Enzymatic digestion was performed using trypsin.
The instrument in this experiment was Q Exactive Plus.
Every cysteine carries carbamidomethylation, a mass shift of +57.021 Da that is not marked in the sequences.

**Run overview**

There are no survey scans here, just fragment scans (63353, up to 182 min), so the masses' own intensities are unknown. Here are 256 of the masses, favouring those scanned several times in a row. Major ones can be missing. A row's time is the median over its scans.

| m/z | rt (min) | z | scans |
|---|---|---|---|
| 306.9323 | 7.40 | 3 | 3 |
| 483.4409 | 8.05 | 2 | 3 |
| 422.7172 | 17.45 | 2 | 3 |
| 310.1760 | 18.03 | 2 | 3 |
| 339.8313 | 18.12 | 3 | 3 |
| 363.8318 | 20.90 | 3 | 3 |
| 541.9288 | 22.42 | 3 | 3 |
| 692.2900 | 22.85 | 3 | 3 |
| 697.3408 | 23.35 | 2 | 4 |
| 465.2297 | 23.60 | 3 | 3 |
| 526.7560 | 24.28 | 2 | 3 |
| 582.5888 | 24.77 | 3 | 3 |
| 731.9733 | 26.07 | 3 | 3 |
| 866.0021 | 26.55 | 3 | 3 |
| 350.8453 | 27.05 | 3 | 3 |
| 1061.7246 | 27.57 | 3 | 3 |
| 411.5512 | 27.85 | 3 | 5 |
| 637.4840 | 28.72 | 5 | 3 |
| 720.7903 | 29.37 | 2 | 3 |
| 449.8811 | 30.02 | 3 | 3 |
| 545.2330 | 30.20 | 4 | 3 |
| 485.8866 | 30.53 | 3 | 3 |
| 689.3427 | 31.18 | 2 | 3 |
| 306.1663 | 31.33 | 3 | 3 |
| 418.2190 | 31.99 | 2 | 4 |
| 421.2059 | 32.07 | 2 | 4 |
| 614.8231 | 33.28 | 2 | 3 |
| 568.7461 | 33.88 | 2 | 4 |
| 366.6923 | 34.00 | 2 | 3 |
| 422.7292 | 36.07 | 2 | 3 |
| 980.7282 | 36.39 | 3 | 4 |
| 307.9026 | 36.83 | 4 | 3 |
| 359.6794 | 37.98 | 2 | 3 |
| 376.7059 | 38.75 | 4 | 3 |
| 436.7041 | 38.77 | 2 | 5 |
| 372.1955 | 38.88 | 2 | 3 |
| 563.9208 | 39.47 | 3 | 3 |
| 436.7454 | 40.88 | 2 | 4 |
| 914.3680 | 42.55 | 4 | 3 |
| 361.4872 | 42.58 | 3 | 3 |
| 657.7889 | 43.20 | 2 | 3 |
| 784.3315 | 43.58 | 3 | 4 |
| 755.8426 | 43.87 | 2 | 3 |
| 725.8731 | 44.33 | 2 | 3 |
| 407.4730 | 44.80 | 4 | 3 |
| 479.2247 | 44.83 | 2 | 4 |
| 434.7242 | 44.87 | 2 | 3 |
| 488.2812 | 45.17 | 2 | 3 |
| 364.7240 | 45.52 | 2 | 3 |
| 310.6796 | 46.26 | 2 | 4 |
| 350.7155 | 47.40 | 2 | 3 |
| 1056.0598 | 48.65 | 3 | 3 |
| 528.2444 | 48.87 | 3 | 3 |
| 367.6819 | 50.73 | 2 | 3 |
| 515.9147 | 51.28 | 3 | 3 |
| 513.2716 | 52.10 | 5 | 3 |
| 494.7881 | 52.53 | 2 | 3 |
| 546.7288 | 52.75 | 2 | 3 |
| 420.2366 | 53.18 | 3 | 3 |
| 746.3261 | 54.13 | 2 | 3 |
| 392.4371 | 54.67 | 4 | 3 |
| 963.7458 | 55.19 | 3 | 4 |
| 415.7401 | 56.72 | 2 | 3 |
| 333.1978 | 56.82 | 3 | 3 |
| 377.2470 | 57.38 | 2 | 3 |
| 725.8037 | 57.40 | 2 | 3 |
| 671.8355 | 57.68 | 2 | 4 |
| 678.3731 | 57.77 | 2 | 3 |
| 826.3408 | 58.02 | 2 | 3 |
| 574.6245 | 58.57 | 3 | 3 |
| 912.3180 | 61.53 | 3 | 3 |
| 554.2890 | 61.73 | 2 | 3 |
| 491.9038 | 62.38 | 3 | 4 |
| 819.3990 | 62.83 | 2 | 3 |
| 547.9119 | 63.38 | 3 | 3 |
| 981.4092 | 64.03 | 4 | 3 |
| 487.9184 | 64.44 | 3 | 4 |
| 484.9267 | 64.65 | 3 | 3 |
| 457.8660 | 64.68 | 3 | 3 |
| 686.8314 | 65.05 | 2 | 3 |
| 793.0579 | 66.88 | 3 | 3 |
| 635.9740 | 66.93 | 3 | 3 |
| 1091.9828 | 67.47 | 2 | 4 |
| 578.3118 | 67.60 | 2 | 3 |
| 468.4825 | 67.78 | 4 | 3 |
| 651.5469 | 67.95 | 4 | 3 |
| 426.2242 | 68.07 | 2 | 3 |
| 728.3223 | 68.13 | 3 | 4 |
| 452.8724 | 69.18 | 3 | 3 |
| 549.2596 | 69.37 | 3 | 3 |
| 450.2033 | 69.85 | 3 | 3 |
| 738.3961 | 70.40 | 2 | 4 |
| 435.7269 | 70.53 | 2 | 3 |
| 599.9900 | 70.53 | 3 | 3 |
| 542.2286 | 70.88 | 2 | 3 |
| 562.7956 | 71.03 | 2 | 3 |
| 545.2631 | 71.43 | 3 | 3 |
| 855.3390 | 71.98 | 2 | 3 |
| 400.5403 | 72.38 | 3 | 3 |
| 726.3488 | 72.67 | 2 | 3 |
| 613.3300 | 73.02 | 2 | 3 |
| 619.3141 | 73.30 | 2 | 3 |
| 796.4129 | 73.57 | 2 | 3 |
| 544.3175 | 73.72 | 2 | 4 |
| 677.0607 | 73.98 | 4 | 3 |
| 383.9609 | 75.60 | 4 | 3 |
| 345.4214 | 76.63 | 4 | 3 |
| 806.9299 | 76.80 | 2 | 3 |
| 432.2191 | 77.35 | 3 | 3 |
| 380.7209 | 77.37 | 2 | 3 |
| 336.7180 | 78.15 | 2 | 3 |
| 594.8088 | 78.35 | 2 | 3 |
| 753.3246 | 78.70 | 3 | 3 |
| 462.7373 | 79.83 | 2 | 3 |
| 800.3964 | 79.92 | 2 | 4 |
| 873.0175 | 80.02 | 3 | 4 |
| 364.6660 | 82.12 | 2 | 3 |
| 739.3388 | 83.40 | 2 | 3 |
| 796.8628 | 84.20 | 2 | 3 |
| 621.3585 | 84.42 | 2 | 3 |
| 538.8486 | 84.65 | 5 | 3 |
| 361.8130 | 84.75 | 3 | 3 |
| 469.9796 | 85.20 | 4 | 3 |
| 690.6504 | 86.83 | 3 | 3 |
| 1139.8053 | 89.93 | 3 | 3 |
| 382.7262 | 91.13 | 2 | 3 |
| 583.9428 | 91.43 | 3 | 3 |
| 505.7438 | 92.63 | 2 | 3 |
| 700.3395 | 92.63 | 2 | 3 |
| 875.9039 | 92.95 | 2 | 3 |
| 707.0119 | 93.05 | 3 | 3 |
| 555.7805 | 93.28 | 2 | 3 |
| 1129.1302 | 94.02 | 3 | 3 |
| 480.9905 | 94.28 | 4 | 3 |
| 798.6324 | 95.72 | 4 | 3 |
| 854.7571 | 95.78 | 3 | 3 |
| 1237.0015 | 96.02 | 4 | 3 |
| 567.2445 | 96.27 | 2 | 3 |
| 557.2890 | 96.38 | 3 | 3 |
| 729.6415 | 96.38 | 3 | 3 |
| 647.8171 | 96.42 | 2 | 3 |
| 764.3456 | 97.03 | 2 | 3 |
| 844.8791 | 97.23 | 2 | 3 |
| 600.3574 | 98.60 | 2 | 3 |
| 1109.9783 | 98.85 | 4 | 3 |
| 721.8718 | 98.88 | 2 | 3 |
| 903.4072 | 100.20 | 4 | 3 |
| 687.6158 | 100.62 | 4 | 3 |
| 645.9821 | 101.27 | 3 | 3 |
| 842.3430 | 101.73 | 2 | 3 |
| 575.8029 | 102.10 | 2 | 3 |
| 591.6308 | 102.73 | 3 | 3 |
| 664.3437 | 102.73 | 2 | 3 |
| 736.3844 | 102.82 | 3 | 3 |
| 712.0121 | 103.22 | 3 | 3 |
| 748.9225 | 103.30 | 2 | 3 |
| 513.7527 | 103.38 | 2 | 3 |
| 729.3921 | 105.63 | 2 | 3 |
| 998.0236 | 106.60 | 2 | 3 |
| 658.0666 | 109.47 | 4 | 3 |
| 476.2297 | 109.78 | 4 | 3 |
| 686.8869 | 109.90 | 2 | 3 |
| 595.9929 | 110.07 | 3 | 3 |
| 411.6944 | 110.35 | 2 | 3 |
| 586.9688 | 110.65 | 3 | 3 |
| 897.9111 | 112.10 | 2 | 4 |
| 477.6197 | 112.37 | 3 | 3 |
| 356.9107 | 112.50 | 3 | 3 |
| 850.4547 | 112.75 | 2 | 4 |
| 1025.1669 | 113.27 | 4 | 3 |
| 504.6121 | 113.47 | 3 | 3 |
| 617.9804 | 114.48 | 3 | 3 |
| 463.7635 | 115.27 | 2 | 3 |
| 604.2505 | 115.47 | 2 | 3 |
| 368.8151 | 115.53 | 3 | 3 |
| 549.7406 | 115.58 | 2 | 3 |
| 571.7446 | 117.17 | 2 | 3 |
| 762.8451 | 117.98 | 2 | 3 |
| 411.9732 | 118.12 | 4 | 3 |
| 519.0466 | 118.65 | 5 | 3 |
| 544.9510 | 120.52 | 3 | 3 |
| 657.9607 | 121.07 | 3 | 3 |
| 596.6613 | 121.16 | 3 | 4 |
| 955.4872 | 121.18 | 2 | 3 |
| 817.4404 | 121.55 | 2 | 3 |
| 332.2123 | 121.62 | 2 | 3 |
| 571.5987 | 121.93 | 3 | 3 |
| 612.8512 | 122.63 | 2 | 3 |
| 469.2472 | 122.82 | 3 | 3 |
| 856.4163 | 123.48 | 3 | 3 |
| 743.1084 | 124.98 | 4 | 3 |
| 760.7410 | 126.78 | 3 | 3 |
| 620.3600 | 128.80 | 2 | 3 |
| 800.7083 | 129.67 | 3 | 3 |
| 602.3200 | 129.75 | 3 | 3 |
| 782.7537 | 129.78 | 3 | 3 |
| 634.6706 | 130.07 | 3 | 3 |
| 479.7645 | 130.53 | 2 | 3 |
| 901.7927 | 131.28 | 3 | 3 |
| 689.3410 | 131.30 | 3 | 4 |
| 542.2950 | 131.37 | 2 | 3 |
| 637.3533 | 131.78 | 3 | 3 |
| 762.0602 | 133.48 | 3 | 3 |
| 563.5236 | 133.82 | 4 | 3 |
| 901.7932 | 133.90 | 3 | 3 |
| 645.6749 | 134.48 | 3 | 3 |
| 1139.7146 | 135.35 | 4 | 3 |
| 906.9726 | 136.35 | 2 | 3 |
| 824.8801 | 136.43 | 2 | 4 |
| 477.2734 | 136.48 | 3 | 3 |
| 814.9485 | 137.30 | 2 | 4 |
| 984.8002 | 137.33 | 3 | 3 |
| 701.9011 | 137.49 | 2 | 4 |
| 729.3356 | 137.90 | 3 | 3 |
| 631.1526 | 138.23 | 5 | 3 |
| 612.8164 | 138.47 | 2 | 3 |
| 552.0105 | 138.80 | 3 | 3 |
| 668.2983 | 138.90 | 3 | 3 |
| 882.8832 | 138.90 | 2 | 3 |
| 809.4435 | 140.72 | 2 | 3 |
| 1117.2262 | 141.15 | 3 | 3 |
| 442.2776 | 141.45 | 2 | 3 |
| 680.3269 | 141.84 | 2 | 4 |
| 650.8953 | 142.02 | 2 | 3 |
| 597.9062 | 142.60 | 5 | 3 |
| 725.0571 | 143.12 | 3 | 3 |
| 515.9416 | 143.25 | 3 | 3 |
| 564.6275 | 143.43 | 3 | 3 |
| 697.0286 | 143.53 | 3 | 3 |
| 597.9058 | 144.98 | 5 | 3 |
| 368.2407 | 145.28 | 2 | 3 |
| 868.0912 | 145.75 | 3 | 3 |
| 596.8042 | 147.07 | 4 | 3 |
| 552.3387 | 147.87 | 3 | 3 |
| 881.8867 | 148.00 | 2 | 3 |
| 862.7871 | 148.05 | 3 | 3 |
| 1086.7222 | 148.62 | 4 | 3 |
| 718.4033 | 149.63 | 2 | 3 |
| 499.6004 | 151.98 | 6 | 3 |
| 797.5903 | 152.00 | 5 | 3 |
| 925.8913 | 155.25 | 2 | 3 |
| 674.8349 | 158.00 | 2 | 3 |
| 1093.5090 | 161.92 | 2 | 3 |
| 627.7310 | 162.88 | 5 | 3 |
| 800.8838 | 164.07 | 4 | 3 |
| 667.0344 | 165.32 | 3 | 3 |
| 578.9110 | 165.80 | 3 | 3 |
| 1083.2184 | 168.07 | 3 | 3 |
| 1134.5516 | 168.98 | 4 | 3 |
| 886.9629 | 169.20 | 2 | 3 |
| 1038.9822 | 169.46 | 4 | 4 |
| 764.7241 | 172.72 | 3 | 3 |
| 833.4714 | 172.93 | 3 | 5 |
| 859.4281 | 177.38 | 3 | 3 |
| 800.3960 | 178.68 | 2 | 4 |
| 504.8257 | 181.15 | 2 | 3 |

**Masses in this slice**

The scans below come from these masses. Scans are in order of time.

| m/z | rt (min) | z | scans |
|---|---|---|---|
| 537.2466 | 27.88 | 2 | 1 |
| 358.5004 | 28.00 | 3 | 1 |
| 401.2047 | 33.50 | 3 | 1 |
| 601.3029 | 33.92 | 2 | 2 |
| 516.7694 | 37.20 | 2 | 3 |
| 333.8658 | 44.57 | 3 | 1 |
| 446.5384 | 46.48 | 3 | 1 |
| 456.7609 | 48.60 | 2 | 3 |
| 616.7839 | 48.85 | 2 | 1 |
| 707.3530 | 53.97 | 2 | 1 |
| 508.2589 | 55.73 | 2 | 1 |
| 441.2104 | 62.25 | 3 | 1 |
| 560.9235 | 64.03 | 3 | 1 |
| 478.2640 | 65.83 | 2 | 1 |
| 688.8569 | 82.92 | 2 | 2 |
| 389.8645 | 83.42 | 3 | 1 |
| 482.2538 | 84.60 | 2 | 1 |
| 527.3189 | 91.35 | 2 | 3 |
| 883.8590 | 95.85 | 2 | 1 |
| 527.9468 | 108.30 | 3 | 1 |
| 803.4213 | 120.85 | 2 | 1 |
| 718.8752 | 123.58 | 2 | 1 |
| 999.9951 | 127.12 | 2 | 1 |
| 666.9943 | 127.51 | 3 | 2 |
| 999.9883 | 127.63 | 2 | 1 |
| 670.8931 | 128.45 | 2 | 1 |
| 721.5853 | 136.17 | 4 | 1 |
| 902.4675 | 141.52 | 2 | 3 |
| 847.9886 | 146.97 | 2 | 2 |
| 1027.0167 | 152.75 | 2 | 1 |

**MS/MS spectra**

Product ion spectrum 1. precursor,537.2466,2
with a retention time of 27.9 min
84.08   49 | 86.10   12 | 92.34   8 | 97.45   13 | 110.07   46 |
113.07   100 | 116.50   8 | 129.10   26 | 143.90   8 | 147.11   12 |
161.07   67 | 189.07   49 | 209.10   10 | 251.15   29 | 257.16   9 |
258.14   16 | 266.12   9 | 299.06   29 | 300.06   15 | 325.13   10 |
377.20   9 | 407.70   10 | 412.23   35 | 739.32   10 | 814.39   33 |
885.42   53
Labelled peaks:
* 147.11 = y1 +K
* 412.23 = y3 +HQ
* 814.39 = y6 +CEI
* 407.70 = y6++
* 885.42 = y7 +A
* 189.07 = b2 +GM
* 129.10 = y1-H2O
* 258.14 = y2-NH3
* 161.07 = a2
* 251.15 = int. IH
* 266.12 = int. HQ
* 84.08 = imm K-NH3
* 86.10 = imm L/I
* 110.07 = imm H
Possible sequences:
  GMACEIHQK	98%

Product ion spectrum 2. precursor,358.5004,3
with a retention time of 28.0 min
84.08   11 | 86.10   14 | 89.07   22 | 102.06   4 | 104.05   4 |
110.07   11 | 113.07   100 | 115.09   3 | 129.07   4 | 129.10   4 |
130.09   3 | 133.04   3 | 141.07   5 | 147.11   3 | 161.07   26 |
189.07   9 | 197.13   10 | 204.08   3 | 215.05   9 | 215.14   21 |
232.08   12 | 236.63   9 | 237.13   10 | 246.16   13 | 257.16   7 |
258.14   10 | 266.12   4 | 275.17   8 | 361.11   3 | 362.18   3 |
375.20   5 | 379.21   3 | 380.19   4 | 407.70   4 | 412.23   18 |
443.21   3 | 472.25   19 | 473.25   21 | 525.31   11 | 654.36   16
The same neutral mass as scan 1, at another charge and at about the same time. Recurring here: scan 1's b2, y1, y3 and y6++.
Labelled peaks:
* 147.11 = y1 +K
* 275.17 = y2 +Q
* 412.23 = y3 +H
* 525.31 = y4 +I
* 654.36 = y5 +E
* 407.70 = y6++ +C
* 443.21 = y7++ +A
* 189.07 = b2 +GM
* 129.10 = y1-H2O
* 130.09 = y1-NH3
* 257.16 = y2-H2O
* 258.14 = y2-NH3
* 161.07 = a2
* 362.18 = int. EIH-H2O
* 379.21 = int. IHQ
* 380.19 = int. EIH
* 84.08 = imm K-NH3
* 86.10 = imm L/I
* 102.06 = imm E
* 104.05 = imm M
* 110.07 = imm H
* 133.04 = imm C(cam)
Possible sequences:
  GMACEIHQK	99%

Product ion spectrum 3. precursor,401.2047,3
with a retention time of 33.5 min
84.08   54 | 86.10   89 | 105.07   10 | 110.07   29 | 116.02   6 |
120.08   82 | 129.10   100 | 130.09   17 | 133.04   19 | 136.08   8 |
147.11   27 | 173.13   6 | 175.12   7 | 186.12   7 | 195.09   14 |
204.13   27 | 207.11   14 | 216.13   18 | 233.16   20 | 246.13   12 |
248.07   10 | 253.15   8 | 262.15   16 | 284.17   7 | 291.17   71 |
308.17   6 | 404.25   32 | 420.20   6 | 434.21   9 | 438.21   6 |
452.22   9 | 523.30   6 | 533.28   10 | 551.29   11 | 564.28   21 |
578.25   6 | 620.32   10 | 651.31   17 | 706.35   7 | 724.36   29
Labelled peaks:
* 147.11 = y1 +K
* 204.13 = y2 +G
* 291.17 = y3 +S
* 404.25 = y4 +I
* 564.28 = y5 +C
* 651.31 = y6 +S
* 308.17 = b3 +IGH
* 452.22 = b5 +GS
* 551.29 = b6 +V
* 129.10 = y1-H2O
* 130.09 = y1-NH3
* 186.12 = y2-H2O
* 434.21 = b5-H2O
* 533.28 = b6-H2O
* 620.32 = b7-H2O
* 523.30 = a6
* 195.09 = int. GH
* 248.07 = int. SC
* 84.08 = imm K-NH3
* 86.10 = imm L/I
* 110.07 = imm H
* 133.04 = imm C(cam)
Possible sequences:
  IGHGSVSCISGK	99%

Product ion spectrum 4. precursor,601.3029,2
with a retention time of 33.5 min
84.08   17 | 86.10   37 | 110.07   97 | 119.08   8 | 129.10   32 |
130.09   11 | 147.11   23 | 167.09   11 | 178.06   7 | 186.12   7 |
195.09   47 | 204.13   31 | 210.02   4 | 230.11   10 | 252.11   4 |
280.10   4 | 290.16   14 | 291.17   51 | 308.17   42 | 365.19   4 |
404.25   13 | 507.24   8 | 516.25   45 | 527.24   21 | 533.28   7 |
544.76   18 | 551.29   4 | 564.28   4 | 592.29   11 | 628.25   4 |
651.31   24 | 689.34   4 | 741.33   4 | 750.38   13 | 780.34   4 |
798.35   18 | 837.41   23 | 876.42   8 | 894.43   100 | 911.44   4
The same neutral mass as scan 3, at another charge and at about the same time. Recurring here: scan 3's b3, b6, y1, y2, y3, y4, y5 and y6.
Labelled peaks:
* 147.11 = y1 +K
* 204.13 = y2 +G
* 291.17 = y3 +S
* 404.25 = y4 +I
* 564.28 = y5 +C
* 651.31 = y6 +S
* 750.38 = y7 +V
* 837.41 = y8 +S
* 894.43 = y9 +G
* 516.25 = y10++ +H
* 544.76 = y11++ +G
* 308.17 = b3 +IGH
* 365.19 = b4 +G
* 551.29 = b6 +SV
* 798.35 = b8 +SC
* 911.44 = b9 +I
* 129.10 = y1-H2O
* 130.09 = y1-NH3
* 186.12 = y2-H2O
* 876.42 = y9-H2O
* 507.24 = y10-H2O++
* 290.16 = b3-H2O
* 533.28 = b6-H2O
* 780.34 = b8-H2O
* 592.29 = precursor-H2O++
* 167.09 = int. GH-CO
* 195.09 = int. GH
* 252.11 = int. GHG
* 84.08 = imm K-NH3
* 86.10 = imm L/I
* 110.07 = imm H
Possible sequences:
  IGHGSVSCISGK	99%

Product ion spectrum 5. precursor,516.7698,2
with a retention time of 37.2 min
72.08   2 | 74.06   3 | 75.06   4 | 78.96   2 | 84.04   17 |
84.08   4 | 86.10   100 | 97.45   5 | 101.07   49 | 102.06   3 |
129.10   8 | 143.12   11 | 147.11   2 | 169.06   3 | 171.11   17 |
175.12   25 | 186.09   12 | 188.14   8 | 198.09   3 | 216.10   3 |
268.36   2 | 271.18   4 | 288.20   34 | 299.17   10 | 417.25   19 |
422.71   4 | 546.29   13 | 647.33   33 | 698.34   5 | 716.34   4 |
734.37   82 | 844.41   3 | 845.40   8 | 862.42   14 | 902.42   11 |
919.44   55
Labelled peaks:
* 175.12 = y1 +R
* 288.20 = y2 +I
* 417.25 = y3 +E
* 546.29 = y4 +E
* 647.33 = y5 +T
* 734.37 = y6 +S
* 862.42 = y7 +Q
* 919.44 = y8 +G
* 171.11 = b2 +LG
* 299.17 = b3 +Q
* 844.41 = y7-H2O
* 845.40 = y7-NH3
* 422.71 = y7-H2O++
* 902.42 = y8-NH3
* 143.12 = a2
* 271.18 = a3
* 186.09 = int. GQ
* 198.09 = int. QS-H2O
* 216.10 = int. QS
* 74.06 = imm T
* 84.04 = imm E-H2O
* 86.10 = imm L/I
* 101.07 = imm Q
* 102.06 = imm E
Possible sequences:
  LGQSTEEIR	99%

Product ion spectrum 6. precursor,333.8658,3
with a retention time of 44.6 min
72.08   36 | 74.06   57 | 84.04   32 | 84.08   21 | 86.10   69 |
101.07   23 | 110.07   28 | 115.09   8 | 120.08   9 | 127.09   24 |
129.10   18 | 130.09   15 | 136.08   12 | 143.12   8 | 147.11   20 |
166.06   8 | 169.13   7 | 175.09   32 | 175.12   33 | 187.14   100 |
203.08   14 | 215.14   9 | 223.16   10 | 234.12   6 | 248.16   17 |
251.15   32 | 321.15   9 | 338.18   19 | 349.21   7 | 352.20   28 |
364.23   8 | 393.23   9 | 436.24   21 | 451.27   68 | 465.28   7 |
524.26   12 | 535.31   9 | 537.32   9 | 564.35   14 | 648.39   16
Labelled peaks:
* 147.11 = y1 +K
* 74.06 = y1++
* 248.16 = y2 +T
* 349.21 = y3 +T
* 436.24 = y4 +S
* 535.31 = y5 +V
* 648.39 = y6 +L
* 393.23 = y7++ +H
* 215.14 = b2 +TL
* 352.20 = b3 +H
* 465.28 = b4 +L
* 564.35 = b5 +V
* 129.10 = y1-H2O
* 130.09 = y1-NH3
* 187.14 = a2
* 223.16 = int. LH-CO
* 251.15 = int. LH
* 364.23 = int. LHL
* 72.08 = imm V
* 84.08 = imm K-NH3
* 86.10 = imm L/I
* 110.07 = imm H
Possible sequences:
  TLHLVSTTK	99%

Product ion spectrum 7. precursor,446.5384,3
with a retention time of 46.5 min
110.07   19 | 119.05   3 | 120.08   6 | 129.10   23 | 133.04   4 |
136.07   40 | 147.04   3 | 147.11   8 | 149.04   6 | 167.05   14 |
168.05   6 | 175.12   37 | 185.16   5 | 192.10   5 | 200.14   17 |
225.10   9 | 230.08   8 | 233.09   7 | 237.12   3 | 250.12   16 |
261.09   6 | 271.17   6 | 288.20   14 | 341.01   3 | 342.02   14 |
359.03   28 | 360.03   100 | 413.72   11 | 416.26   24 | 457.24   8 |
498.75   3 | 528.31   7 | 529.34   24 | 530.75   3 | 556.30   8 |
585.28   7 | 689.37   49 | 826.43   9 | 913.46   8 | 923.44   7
Labelled peaks:
* 175.12 = y1 +R
* 288.20 = y2 +I
* 416.26 = y3 +Q
* 529.34 = y4 +I
* 689.37 = y5 +C
* 826.43 = y6 +H
* 413.72 = y6++
* 913.46 = y7 +S
* 457.24 = y7++
* 530.75 = y8++ +M(+15.99)
* 271.17 = y2-NH3
* 498.75 = y8-CH4SO++
* 261.09 = b2-NH3
* 250.12 = a2
* 225.10 = int. SH
* 110.07 = imm H
* 133.04 = imm C(cam)
* 136.07 = imm Y
Possible sequences:
  NYM(+15.99)SHCIQIR	90%

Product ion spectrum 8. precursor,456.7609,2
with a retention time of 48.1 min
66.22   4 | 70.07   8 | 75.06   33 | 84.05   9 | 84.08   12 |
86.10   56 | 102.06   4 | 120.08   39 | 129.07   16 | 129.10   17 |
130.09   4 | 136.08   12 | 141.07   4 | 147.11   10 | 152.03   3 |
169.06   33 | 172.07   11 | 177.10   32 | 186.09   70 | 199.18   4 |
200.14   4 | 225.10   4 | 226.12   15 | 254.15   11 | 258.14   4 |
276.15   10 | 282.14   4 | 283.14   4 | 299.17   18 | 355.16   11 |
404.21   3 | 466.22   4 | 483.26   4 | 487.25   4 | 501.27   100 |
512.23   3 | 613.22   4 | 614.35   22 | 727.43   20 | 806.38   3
Labelled peaks:
* 147.11 = y1 +K
* 276.15 = y2 +E
* 404.21 = y3 +Q
* 501.27 = y4 +P
* 614.35 = y5 +L
* 727.43 = y6 +L
* 186.09 = b2 +GQ
* 299.17 = b3 +L
* 129.10 = y1-H2O
* 130.09 = y1-NH3
* 258.14 = y2-H2O
* 483.26 = y4-H2O
* 169.06 = b2-NH3
* 282.14 = b3-NH3
* 226.12 = int. PQ
* 355.16 = int. PQE
* 70.07 = imm P
* 84.05 = imm E-H2O
* 84.08 = imm K-NH3
* 86.10 = imm L/I
* 102.06 = imm E
Possible sequences:
  GQLLPQEK	99%

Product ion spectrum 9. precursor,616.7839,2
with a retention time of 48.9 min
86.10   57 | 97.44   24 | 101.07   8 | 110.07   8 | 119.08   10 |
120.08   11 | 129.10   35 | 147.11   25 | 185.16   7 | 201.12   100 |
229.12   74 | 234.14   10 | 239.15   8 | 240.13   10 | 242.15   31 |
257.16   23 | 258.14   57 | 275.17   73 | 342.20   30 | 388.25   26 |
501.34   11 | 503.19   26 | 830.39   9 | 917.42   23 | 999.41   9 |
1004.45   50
Labelled peaks:
* 147.11 = y1 +K
* 234.14 = y2 +S
* 830.39 = y8
* 917.42 = y9 +S
* 1004.45 = y10 +S
* 229.12 = b2 +DL
* 999.41 = b10
* 129.10 = y1-H2O
* 201.12 = a2
* 86.10 = imm L/I
Possible sequences:
  DLSSSDLSTASK with a sodium ion in place of a proton (+21.982 Da) (unlocalised)	40%

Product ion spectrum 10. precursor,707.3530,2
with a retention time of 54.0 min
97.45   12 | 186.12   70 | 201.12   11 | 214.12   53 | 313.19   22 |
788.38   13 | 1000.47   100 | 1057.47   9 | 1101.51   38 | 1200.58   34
Labelled peaks:
* 788.38 = y7
* 1000.47 = y9 +PD
* 1101.51 = y10 +T
* 1200.58 = y11 +V
* 214.12 = b2 +NV
* 313.19 = b3 +V
* 186.12 = a2
* 201.12 = int. VT
Possible sequences:
  NVVTPDEANEAVR	90%

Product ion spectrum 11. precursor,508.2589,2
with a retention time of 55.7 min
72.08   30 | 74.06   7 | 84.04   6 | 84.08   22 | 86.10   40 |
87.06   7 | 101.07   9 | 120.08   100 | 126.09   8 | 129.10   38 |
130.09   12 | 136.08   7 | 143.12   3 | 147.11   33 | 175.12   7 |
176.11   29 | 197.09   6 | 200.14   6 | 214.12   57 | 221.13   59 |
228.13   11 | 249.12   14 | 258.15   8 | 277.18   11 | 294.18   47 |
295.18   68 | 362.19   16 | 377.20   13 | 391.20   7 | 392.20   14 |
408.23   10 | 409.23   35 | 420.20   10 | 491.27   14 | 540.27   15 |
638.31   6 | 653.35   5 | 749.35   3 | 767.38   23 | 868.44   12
Labelled peaks:
* 147.11 = y1 +K
* 377.20 = y3 +TE
* 540.27 = y4 +Y
* 653.35 = y5 +I
* 868.44 = y7 +TN
* 249.12 = b2 +FT
* 129.10 = y1-H2O
* 130.09 = y1-NH3
* 258.15 = y2-H2O
* 221.13 = a2
* 391.20 = int. NIY
* 74.06 = imm T
* 84.04 = imm E-H2O
* 84.08 = imm K-NH3
* 86.10 = imm L/I
* 87.06 = imm N
* 120.08 = imm F
* 136.08 = imm Y
Possible sequences:
  FTNIYTEK	99%

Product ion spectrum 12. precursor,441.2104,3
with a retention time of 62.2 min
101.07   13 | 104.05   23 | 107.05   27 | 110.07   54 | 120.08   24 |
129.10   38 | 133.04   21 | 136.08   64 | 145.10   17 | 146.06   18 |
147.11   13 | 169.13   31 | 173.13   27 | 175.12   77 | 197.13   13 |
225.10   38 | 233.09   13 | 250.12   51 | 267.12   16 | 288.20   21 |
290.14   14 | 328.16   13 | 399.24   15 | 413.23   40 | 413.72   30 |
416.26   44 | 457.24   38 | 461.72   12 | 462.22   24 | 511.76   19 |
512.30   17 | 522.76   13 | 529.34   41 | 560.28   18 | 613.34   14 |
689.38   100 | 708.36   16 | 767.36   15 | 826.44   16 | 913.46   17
Against scan 7, the neutral mass is about 15.98 Da lighter. The peaks in common include scan 7's y2, y3, y4, y5, y6, y6++, y7 and y7++. Shifted by that mass, divided by the ion's charge: that scan's y8++ to 522.76.
Labelled peaks:
* 175.12 = y1 +R
* 288.20 = y2 +I
* 416.26 = y3 +Q
* 529.34 = y4 +I
* 689.38 = y5 +C
* 826.44 = y6 +H
* 413.72 = y6++
* 913.46 = y7 +S
* 457.24 = y7++
* 522.76 = y8++ +M
* 399.24 = y3-NH3
* 250.12 = a2
* 225.10 = int. SH
* 101.07 = imm Q
* 104.05 = imm M
* 110.07 = imm H
* 133.04 = imm C(cam)
* 136.08 = imm Y
Possible sequences:
  NYMSHCIQIR	99%

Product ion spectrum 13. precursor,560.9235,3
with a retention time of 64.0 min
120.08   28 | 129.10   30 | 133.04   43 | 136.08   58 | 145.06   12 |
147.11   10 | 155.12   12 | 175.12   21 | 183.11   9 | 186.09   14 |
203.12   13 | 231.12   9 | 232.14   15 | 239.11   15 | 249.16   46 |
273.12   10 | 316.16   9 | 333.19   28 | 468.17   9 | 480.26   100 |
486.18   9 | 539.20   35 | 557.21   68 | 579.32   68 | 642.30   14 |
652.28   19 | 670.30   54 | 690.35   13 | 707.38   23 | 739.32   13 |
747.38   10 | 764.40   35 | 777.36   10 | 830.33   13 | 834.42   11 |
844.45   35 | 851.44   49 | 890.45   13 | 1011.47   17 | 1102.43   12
Labelled peaks:
* 175.12 = y1 +R
* 232.14 = y2 +G
* 333.19 = y3 +T
* 480.26 = y4 +F
* 579.32 = y5 +V
* 707.38 = y6 +Q
* 764.40 = y7 +G
* 851.44 = y8 +S
* 1011.47 = y9 +C
* 239.11 = b2 +HT
* 486.18 = b4 +CS
* 557.21 = b5 +A
* 670.30 = b6 +L
* 830.33 = b7 +C
* 1102.43 = b10 +SGQ
* 316.16 = y3-NH3
* 690.35 = y6-NH3
* 747.38 = y7-NH3
* 834.42 = y8-NH3
* 468.17 = b4-H2O
* 539.20 = b5-H2O
* 652.28 = b6-H2O
* 642.30 = a6
* 145.06 = int. SG
* 186.09 = int. GQ
* 273.12 = int. SGQ
* 120.08 = imm F
* 133.04 = imm C(cam)
Possible sequences:
  HTCSALCSGQVFTGR	99%

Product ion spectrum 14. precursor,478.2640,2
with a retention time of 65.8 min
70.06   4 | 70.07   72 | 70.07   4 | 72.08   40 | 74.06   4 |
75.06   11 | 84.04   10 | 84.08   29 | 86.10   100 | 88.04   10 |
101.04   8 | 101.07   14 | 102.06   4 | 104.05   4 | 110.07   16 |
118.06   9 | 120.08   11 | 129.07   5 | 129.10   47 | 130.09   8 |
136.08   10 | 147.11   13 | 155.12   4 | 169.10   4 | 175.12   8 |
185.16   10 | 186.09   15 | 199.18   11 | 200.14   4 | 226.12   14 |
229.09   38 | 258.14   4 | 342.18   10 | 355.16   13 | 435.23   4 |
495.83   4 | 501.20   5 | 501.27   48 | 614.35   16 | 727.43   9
Compared with scan 8, this peptide measures about 43.01 Da heavier. The peaks in common include that scan's y1, y4, y5 and y6. Shifted by that mass: that scan's b2 to 229.09, b3 to 342.18.
Labelled peaks:
* 147.11 = y1 +K
* 501.27 = y4 +PQE
* 614.35 = y5 +L
* 727.43 = y6 +L
* 101.04 = b1 +(+43.01)-G
* 229.09 = b2 +Q
* 342.18 = b3 +L
* 129.10 = y1-H2O
* 130.09 = y1-NH3
* 258.14 = y2-H2O
* 226.12 = int. PQ
* 355.16 = int. PQE
* 70.07 = imm P
* 84.04 = imm E-H2O
* 84.08 = imm K-NH3
* 86.10 = imm L/I
* 101.07 = imm Q
* 102.06 = imm E
Possible sequences:
  (+43.01)-GQLLPQEK	85%

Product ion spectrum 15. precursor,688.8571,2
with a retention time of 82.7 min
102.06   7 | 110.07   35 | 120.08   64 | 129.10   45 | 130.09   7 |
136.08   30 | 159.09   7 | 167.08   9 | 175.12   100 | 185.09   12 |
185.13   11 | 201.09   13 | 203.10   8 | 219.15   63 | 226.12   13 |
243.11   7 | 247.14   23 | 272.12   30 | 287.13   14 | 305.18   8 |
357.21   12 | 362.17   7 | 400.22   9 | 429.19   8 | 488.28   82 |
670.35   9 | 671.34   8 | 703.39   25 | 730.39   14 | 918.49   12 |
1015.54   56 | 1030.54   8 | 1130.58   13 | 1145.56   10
Labelled peaks:
* 305.18 = y3 +TGK
* 703.39 = y7
* 918.49 = y9 +SQ
* 1015.54 = y10 +P
* 1130.58 = y11 +D
* 247.14 = b2 +FV
* 362.17 = b3 +D
* 129.10 = y1-H2O
* 130.09 = y1-NH3
* 219.15 = a2
* 102.06 = imm E
* 120.08 = imm F
Possible sequences:
  FVDPSQGLEVTGK	90%

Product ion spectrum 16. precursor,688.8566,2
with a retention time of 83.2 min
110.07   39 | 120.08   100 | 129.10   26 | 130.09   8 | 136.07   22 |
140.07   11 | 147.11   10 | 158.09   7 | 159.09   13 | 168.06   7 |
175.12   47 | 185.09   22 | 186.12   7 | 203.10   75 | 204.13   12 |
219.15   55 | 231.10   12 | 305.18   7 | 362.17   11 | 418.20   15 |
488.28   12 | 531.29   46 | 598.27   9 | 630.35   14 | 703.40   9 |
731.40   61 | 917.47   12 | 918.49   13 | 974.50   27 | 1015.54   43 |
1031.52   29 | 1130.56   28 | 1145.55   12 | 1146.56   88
Same precursor as scan 15. Recurring here: scan 15's b3, y3, y7, y9, y10 and y11.
Labelled peaks:
* 147.11 = y1 +K
* 204.13 = y2 +G
* 305.18 = y3 +T
* 703.40 = y7
* 918.49 = y9 +SQ
* 1015.54 = y10 +P
* 1130.56 = y11 +D
* 362.17 = b3 +FVD
* 129.10 = y1-H2O
* 130.09 = y1-NH3
* 186.12 = y2-H2O
* 219.15 = a2
* 120.08 = imm F
Possible sequences:
  FVDPSQGLEVTGK	99%

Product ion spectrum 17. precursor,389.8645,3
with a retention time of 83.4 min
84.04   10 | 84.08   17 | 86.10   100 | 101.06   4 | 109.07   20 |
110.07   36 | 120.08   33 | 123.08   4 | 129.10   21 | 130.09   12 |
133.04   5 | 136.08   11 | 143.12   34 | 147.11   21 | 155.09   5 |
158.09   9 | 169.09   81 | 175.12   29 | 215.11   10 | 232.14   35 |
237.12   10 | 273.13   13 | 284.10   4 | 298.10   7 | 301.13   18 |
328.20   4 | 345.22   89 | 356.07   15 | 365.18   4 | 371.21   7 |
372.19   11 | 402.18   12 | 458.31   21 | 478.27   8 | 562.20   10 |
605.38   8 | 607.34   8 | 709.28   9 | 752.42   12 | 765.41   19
Labelled peaks:
* 175.12 = y1 +R
* 232.14 = y2 +G
* 345.22 = y3 +L
* 458.31 = y4 +L
* 605.38 = y5 +F
* 765.41 = y6 +C
* 402.18 = b3 +TYH
* 562.20 = b4 +C
* 709.28 = b5 +F
* 158.09 = y1-NH3
* 215.11 = y2-NH3
* 328.20 = y3-NH3
* 237.12 = a2
* 273.13 = int. YH-CO
* 298.10 = int. HC
* 301.13 = int. YH
* 86.10 = imm L/I
* 110.07 = imm H
* 120.08 = imm F
* 133.04 = imm C(cam)
* 136.08 = imm Y
Possible sequences:
  TYHCFLLGR picked at isotope +1	99%

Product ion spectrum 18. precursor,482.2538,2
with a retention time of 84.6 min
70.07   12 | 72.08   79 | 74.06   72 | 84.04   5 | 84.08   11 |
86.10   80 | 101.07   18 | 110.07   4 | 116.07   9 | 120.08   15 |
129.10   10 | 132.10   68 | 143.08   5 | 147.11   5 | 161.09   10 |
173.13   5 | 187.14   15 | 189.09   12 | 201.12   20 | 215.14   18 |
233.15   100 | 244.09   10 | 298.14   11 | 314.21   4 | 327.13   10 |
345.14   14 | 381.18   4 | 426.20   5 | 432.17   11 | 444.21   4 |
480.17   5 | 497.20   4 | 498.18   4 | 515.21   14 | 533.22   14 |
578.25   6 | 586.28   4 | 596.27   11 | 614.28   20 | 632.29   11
Labelled peaks:
* 132.10 = y1 +L
* 233.15 = y2 +T
* 189.09 = b2 +ST
* 432.17 = b4 +QD
* 533.22 = b5 +T
* 632.29 = b6 +V
* 215.14 = y2-H2O
* 314.21 = y3-H2O
* 515.21 = b5-H2O
* 614.28 = b6-H2O
* 161.09 = a2
* 173.13 = int. TV-CO
* 201.12 = int. TV
* 244.09 = int. QD
* 327.13 = int. TQD-H2O
* 345.14 = int. TQD
* 444.21 = int. QDTV
* 72.08 = imm V
* 74.06 = imm T
* 84.04 = imm Q-NH3
* 86.10 = imm L/I
* 101.07 = imm Q
Possible sequences:
  STQDTVVTL	99%

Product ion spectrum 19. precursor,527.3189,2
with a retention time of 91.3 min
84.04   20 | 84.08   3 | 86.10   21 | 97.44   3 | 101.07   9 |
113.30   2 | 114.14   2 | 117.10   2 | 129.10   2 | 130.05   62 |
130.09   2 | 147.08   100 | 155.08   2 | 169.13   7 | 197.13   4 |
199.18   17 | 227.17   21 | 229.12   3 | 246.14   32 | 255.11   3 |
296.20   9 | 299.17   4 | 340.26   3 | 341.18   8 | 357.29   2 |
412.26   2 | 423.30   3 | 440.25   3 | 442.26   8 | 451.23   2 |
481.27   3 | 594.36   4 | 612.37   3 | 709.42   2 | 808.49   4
Labelled peaks:
* 147.08 = y1 +Q
* 246.14 = y2 +V
* 442.26 = y4 +PV
* 227.17 = b2 +II
* 340.26 = b3 +L
* 612.37 = b6 +QGS
* 709.42 = b7 +P
* 808.49 = b8 +V
* 130.05 = y1-NH3
* 229.12 = y2-NH3
* 594.36 = b6-H2O
* 199.18 = a2
* 169.13 = int. PV-CO
* 197.13 = int. PV
* 296.20 = int. PVV
* 299.17 = int. LQG
* 341.18 = int. GSPV
* 84.04 = imm Q-NH3
* 86.10 = imm L/I
* 101.07 = imm Q
Possible sequences:
  IILQGSPVVQ	99%

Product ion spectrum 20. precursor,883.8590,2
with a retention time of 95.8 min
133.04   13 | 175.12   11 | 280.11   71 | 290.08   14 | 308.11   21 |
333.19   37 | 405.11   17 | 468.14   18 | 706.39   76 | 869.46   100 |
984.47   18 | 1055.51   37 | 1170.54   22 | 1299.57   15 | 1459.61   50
Labelled peaks:
* 175.12 = y1 +R
* 333.19 = y3 +GT
* 706.39 = y6 +PYL
* 869.46 = y7 +Y
* 984.47 = y8 +D
* 1055.51 = y9 +A
* 1170.54 = y10 +D
* 1299.57 = y11 +E
* 1459.61 = y12 +C
* 308.11 = b2 +CF
* 468.14 = b3 +C
* 133.04 = a1
* 280.11 = a2
* 290.08 = int. CE
* 405.11 = int. CED
Possible sequences:
  CFCEDADYPYLGTR	99%

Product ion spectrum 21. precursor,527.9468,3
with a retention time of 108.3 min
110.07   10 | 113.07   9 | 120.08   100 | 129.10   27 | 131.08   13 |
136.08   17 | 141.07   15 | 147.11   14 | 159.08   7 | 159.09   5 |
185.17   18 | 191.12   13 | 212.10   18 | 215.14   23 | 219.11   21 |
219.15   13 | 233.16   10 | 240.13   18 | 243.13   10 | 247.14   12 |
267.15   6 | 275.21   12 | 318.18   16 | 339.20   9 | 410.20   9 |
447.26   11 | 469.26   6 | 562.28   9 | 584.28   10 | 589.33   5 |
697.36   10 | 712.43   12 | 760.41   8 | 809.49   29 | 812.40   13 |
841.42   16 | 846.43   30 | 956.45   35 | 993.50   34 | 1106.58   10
Labelled peaks:
* 147.11 = y1 +K
* 275.21 = y2 +K
* 447.26 = y4 +GD
* 562.28 = y5 +D
* 846.43 = y8 +GVQ
* 993.50 = y9 +F
* 1106.58 = y10 +I
* 159.08 = b2 +GT
* 129.10 = y1-H2O
* 141.07 = b2-H2O
* 212.10 = b3-H2O
* 131.08 = a2
* 191.12 = int. AF-CO
* 219.11 = int. AF
* 219.15 = int. FV-CO
* 247.14 = int. FV
* 318.18 = int. AFV
* 120.08 = imm F
Possible sequences:
  GTAFVIFGVQDGDKK	99%

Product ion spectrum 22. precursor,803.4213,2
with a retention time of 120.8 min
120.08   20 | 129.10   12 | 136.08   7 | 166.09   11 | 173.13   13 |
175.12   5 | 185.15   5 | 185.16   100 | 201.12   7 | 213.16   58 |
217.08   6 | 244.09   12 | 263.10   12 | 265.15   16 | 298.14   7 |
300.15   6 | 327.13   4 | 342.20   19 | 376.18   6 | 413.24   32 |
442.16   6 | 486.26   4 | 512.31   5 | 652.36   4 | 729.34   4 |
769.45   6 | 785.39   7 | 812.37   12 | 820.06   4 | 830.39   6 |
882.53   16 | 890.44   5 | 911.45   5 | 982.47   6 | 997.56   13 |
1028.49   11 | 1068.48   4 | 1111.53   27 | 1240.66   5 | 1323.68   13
Labelled peaks:
* 166.09 = y1 +F
* 265.15 = y2 +V
* 213.16 = b2 +IV
* 342.20 = b3 +E
* 413.24 = b4 +A
* 512.31 = b5 +V
* 769.45 = b7 +KE
* 882.53 = b8 +L
* 997.56 = b9 +D
* 1240.66 = b11 +QD
* 1323.68 = b12-H2O
* 185.16 = a2
* 173.13 = int. TV-CO
* 201.12 = int. TV
* 217.08 = int. DT
* 244.09 = int. DQ
* 300.15 = int. VEA
* 486.26 = int. KELD
* 120.08 = imm F
Possible sequences:
  IVEAVKELDQDTVF	99%

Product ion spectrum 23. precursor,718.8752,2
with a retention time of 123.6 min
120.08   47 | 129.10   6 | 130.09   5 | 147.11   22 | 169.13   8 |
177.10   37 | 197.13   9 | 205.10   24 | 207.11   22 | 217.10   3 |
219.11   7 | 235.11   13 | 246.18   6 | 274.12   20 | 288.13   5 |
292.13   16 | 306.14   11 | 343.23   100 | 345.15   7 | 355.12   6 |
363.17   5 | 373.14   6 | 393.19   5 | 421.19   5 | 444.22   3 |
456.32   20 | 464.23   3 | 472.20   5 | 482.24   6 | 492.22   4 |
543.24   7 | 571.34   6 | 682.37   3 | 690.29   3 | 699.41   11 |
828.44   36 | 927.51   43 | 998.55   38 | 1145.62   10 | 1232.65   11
Labelled peaks:
* 147.11 = y1 +K
* 246.18 = y2 +V
* 343.23 = y3 +P
* 456.32 = y4 +I
* 571.34 = y5 +D
* 699.41 = y6 +Q
* 828.44 = y7 +E
* 927.51 = y8 +V
* 998.55 = y9 +A
* 1145.62 = y10 +F
* 1232.65 = y11 +S
* 205.10 = b2 +GF
* 292.13 = b3 +S
* 129.10 = y1-H2O
* 130.09 = y1-NH3
* 682.37 = y6-NH3
* 274.12 = b3-H2O
* 421.19 = b4-H2O
* 492.22 = b5-H2O
* 177.10 = a2
* 169.13 = int. PV-CO
* 197.13 = int. PV
* 207.11 = int. FS-CO
* 217.10 = int. FS-H2O
* 219.11 = int. FA
* 235.11 = int. FS
* 288.13 = int. SFA-H2O
* 306.14 = int. SFA
* 355.12 = int. EQD-H2O
* 373.14 = int. EQD
* 472.20 = int. VEQD
* 120.08 = imm F
Possible sequences:
  GFSFAVEQDIPVK	99%

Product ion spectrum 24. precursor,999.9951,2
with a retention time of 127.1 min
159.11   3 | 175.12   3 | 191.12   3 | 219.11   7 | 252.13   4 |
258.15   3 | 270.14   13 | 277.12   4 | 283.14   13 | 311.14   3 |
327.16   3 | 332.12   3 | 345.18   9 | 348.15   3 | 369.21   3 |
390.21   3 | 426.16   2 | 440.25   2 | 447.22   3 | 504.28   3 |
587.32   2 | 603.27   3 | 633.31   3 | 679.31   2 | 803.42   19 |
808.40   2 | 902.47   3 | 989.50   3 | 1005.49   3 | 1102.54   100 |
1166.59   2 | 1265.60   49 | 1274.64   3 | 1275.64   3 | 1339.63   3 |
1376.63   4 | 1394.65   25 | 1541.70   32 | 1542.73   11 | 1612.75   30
Labelled peaks:
* 175.12 = y1 +R
* 504.28 = y4 +EVT
* 633.31 = y5 +E
* 803.42 = y7 +AV
* 1005.49 = y9 +SD
* 1102.54 = y10 +P
* 1265.60 = y11 +Y
* 1394.65 = y12 +E
* 1541.70 = y13 +F
* 1612.75 = y14 +A
* 1376.63 = y12-H2O
* 270.14 = b3-H2O
* 369.21 = b4-H2O
* 440.25 = b5-H2O
* 587.32 = b6-H2O
* 191.12 = int. AF-CO
* 219.11 = int. AF
* 258.15 = int. SVA
* 277.12 = int. FE
* 345.18 = int. SSVA
* 348.15 = int. AFE
* 447.22 = int. VAFE
Possible sequences:
  LSSVAFEYPSDAVEEVTR	90%

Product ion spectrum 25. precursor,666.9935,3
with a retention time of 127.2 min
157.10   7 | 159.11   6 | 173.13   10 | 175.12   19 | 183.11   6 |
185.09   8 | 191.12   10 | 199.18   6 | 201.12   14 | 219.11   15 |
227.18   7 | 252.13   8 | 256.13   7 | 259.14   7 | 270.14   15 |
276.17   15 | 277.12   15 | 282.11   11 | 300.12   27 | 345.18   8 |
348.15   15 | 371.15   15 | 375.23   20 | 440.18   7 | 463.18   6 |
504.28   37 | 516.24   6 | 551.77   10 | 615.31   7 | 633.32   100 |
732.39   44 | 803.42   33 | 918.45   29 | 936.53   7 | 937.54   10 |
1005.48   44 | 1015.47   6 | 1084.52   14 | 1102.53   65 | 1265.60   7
Same neutral mass as scan 24, in a different charge state and at about the same time. Shared peaks include scan 24's y1, y4, y5, y7, y9, y10 and y11.
Labelled peaks:
* 175.12 = y1 +R
* 276.17 = y2 +T
* 375.23 = y3 +V
* 504.28 = y4 +E
* 633.32 = y5 +E
* 732.39 = y6 +V
* 803.42 = y7 +A
* 918.45 = y8 +D
* 1005.48 = y9 +S
* 1102.53 = y10 +P
* 551.77 = y10++
* 1265.60 = y11 +Y
* 201.12 = b2 +LS
* 259.14 = y2-NH3
* 615.31 = y5-H2O
* 1084.52 = y10-H2O
* 183.11 = b2-H2O
* 270.14 = b3-H2O
* 173.13 = a2
* 157.10 = int. PS-CO
* 185.09 = int. PS
* 191.12 = int. AF-CO
* 219.11 = int. AF
* 277.12 = int. FE
* 282.11 = int. PSD-H2O
* 300.12 = int. PSD
* 345.18 = int. SSVA
* 348.15 = int. AFE
* 371.15 = int. PSDA
* 440.18 = int. FEY
* 463.18 = int. YPSD
Possible sequences:
  LSSVAFEYPSDAVEEVTR	99%

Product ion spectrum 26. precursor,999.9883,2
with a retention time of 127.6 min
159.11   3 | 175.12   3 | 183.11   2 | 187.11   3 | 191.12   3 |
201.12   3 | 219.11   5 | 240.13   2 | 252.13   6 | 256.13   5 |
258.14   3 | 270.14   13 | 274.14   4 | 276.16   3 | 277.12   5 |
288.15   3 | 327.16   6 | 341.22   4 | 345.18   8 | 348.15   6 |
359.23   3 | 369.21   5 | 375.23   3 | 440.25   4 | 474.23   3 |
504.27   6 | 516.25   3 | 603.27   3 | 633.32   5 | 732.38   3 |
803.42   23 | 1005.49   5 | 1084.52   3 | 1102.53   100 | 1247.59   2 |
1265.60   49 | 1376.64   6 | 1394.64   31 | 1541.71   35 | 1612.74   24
The same neutral mass as scan 25, in a different charge state and at about the same time. The peaks in common include that scan's y3, y4, y5, y6, y7, y9, y10 and y11.
Labelled peaks:
* 175.12 = y1 +R
* 276.16 = y2 +T
* 375.23 = y3 +V
* 504.27 = y4 +E
* 633.32 = y5 +E
* 732.38 = y6 +V
* 803.42 = y7 +A
* 1005.49 = y9 +SD
* 1102.53 = y10 +P
* 1265.60 = y11 +Y
* 1394.64 = y12 +E
* 1541.71 = y13 +F
* 1612.74 = y14 +A
* 201.12 = b2 +LS
* 288.15 = b3 +S
* 1084.52 = y10-H2O
* 1247.59 = y11-H2O
* 1376.64 = y12-H2O
* 183.11 = b2-H2O
* 270.14 = b3-H2O
* 369.21 = b4-H2O
* 440.25 = b5-H2O
* 159.11 = int. SV-CO
* 187.11 = int. SV
* 191.12 = int. AF-CO
* 219.11 = int. AF
* 240.13 = int. SVA-H2O
* 256.13 = int. SSV-H2O
* 258.14 = int. SVA
* 274.14 = int. SSV
* 277.12 = int. FE
* 345.18 = int. SSVA
* 348.15 = int. AFE
Possible sequences:
  LSSVAFEYPSDAVEEVTR	99%

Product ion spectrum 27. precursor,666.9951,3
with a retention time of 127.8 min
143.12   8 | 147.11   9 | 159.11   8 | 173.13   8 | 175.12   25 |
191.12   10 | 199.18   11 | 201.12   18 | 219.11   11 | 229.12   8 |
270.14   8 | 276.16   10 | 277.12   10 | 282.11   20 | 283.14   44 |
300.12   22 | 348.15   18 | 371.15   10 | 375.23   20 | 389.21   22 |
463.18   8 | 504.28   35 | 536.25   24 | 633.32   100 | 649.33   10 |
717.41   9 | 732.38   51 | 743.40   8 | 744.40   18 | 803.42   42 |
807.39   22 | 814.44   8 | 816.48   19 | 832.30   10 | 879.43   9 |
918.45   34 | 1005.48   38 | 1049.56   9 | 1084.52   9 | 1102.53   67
The same neutral mass as scan 26, at another charge and at about the same time. The peaks in common include that scan's y2, y3, y4, y5, y6, y7, y9 and y10.
Labelled peaks:
* 175.12 = y1 +R
* 276.16 = y2 +T
* 375.23 = y3 +V
* 504.28 = y4 +E
* 633.32 = y5 +E
* 732.38 = y6 +V
* 803.42 = y7 +A
* 918.45 = y8 +D
* 1005.48 = y9 +S
* 1102.53 = y10 +P
* 201.12 = b2 +LS
* 1084.52 = y10-H2O
* 270.14 = b3-H2O
* 879.43 = b8-H2O
* 173.13 = a2
* 191.12 = int. AF-CO
* 219.11 = int. AF
* 229.12 = int. VE
* 277.12 = int. FE
* 282.11 = int. PSD-H2O
* 300.12 = int. PSD
* 348.15 = int. AFE
* 371.15 = int. PSDA
* 463.18 = int. YPSD
Possible sequences:
  LSSVAFEYPSDAVEEVTR	99%

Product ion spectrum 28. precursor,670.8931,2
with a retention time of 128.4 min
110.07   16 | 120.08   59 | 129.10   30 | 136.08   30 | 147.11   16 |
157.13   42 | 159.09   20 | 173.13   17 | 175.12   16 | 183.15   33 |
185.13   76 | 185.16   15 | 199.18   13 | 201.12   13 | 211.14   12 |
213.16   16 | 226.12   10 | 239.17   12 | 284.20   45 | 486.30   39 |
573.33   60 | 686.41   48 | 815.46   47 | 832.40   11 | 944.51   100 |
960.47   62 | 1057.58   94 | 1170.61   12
Labelled peaks:
* 175.12 = y1 +R
* 486.30 = y4 +PTL
* 573.33 = y5 +S
* 686.41 = y6 +L
* 815.46 = y7 +E
* 944.51 = y8 +E
* 1057.58 = y9 +L
* 185.13 = b2 +AL
* 284.20 = b3 +V
* 157.13 = a2
* 173.13 = int. LS-CO
* 185.16 = int. LV-CO
* 201.12 = int. LS
* 213.16 = int. LV
Possible sequences:
  ALVLEELSPTLR	99%

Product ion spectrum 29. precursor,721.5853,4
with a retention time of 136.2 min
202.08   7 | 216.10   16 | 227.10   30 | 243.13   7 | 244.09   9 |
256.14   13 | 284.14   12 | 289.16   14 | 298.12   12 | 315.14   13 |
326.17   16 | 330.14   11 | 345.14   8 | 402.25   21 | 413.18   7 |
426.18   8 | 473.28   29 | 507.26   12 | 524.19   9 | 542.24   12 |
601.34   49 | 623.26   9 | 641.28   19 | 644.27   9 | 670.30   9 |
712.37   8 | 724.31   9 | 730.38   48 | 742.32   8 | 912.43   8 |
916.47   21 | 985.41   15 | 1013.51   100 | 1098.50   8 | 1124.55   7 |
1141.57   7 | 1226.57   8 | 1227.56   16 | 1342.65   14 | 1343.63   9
Labelled peaks:
* 289.16 = y2 +NR
* 402.25 = y3 +L
* 473.28 = y4 +A
* 601.34 = y5 +Q
* 730.38 = y6 +E
* 916.47 = y7 +W
* 1013.51 = y8 +P
* 507.26 = y8++
* 1141.57 = y9 +Q
* 1342.65 = y11 +SN
* 641.28 = b6
* 742.32 = b7 +T
* 985.41 = b9 +DQ
* 1098.50 = b10 +L
* 712.37 = y6-H2O
* 1124.55 = y9-NH3
* 524.19 = b5-H2O
* 724.31 = b7-H2O
* 202.08 = int. SN
* 216.10 = int. QS
* 227.10 = int. EP
* 243.13 = int. LE
* 244.09 = int. DQ
* 256.14 = int. PW-CO
* 284.14 = int. PW
* 315.14 = int. WQ
* 326.17 = int. PEV
* 330.14 = int. QSN
* 345.14 = int. TDQ
* 413.18 = int. PWE
* 542.24 = int. PEVTD
Possible sequences:
  EGEPEVTDQLEWQSNQPWEQALNR	99%

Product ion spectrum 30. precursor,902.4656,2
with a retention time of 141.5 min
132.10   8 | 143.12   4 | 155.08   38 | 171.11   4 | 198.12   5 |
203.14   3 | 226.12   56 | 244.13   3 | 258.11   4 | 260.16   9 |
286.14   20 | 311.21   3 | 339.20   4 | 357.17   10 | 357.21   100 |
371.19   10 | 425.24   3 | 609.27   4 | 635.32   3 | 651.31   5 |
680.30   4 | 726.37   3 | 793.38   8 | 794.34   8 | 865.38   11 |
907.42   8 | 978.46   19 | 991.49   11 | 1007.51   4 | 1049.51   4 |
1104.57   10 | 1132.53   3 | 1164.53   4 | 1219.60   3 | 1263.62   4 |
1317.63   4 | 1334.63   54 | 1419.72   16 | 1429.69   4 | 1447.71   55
Labelled peaks:
* 132.10 = y1 +L
* 203.14 = y2 +A
* 260.16 = y3 +G
* 357.21 = y4 +P
* 1007.51 = y10
* 1263.62 = y13 +NAA
* 171.11 = b2 +VA
* 286.14 = b3 +D
* 357.17 = b4 +A
* 726.37 = b8
* 991.49 = b11 +AGH
* 1104.57 = b12 +L
* 1219.60 = b13 +D
* 1334.63 = b14 +D
* 1447.71 = b15 +L
* 339.20 = y4-H2O
* 1429.69 = b15-H2O
* 143.12 = a2
* 1419.72 = a15
* 155.08 = int. PG
* 226.12 = int. PGA
* 258.11 = int. ADA
* 371.19 = int. ADAL
Possible sequences:
  VADALANAAGHLDDLPGAL	99%

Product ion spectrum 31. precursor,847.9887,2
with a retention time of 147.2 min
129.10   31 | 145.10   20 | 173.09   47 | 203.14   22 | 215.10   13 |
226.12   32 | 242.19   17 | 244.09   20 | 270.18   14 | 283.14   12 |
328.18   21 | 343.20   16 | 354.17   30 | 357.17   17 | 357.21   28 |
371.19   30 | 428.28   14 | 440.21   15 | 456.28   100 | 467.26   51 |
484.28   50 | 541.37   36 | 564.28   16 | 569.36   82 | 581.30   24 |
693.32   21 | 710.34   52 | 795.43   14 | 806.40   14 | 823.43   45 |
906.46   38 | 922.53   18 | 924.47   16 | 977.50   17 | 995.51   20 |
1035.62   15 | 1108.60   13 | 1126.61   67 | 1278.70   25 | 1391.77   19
Labelled peaks:
* 203.14 = y2 +AL
* 1126.61 = y11
* 242.19 = b2 +IK
* 357.21 = b3 +D
* 456.28 = b4 +V
* 569.36 = b5 +I
* 922.53 = b9
* 1035.62 = b10 +I
* 1278.70 = b12 +NE
* 1108.60 = y11-H2O
* 428.28 = a4
* 541.37 = a5
* 283.14 = int. PQG
* 328.18 = int. DVI
* 343.20 = int. KDV
* 354.17 = int. PQGA
* 357.17 = int. INE
* 467.26 = int. PQGAI
Possible sequences:
  IKDVIPQGAINELTAL	99%

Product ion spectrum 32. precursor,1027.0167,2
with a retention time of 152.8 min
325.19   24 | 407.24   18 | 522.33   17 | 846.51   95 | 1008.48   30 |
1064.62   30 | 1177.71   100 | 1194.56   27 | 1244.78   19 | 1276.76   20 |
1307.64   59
Labelled peaks:
* 522.33 = y4
* 846.51 = y7 +PNI
* 1064.62 = y9 +FA
* 1177.71 = y10 +L
* 1276.76 = y11 +V
* 325.19 = int. PNI
Possible sequences:
  GCGEQNMVLFAPNIYVLK	90%

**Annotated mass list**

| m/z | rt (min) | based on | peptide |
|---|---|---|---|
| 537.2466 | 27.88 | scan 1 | GMACEIHQK |
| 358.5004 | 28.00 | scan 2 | GMACEIHQK |
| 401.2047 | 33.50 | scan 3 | IGHGSVSCISGK |
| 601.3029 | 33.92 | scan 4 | IGHGSVSCISGK |
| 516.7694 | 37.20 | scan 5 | LGQSTEEIR |
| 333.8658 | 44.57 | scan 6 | TLHLVSTTK |
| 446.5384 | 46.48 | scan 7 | NYM(+15.99)SHCIQIR |
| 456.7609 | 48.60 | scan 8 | GQLLPQEK |
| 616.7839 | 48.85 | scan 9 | DLSSSDLSTASK and a sodium ion in place of a proton (+21.982 Da), position not fixed by the fragments (only a guess) |
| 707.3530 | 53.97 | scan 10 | NVVTPDEANEAVR |
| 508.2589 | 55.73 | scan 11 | FTNIYTEK |
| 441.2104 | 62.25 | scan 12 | NYMSHCIQIR |
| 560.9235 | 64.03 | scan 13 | HTCSALCSGQVFTGR |
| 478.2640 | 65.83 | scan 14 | (+43.01)-GQLLPQEK |
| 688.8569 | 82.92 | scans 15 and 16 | FVDPSQGLEVTGK |
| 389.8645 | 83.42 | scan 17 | TYHCFLLGR picked at isotope +1 |
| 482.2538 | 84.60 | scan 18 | STQDTVVTL |
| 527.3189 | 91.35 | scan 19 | IILQGSPVVQ |
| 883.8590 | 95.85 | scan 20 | CFCEDADYPYLGTR |
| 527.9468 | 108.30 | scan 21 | GTAFVIFGVQDGDKK |
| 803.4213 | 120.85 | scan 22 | IVEAVKELDQDTVF |
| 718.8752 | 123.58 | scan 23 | GFSFAVEQDIPVK |
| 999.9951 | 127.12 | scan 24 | LSSVAFEYPSDAVEEVTR |
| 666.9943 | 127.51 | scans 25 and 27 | LSSVAFEYPSDAVEEVTR |
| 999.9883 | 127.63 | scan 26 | LSSVAFEYPSDAVEEVTR |
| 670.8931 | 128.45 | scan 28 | ALVLEELSPTLR |
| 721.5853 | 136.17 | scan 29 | EGEPEVTDQLEWQSNQPWEQALNR |
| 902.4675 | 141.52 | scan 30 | VADALANAAGHLDDLPGAL |
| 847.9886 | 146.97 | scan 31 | IKDVIPQGAINELTAL |
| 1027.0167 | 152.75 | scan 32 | GCGEQNMVLFAPNIYVLK |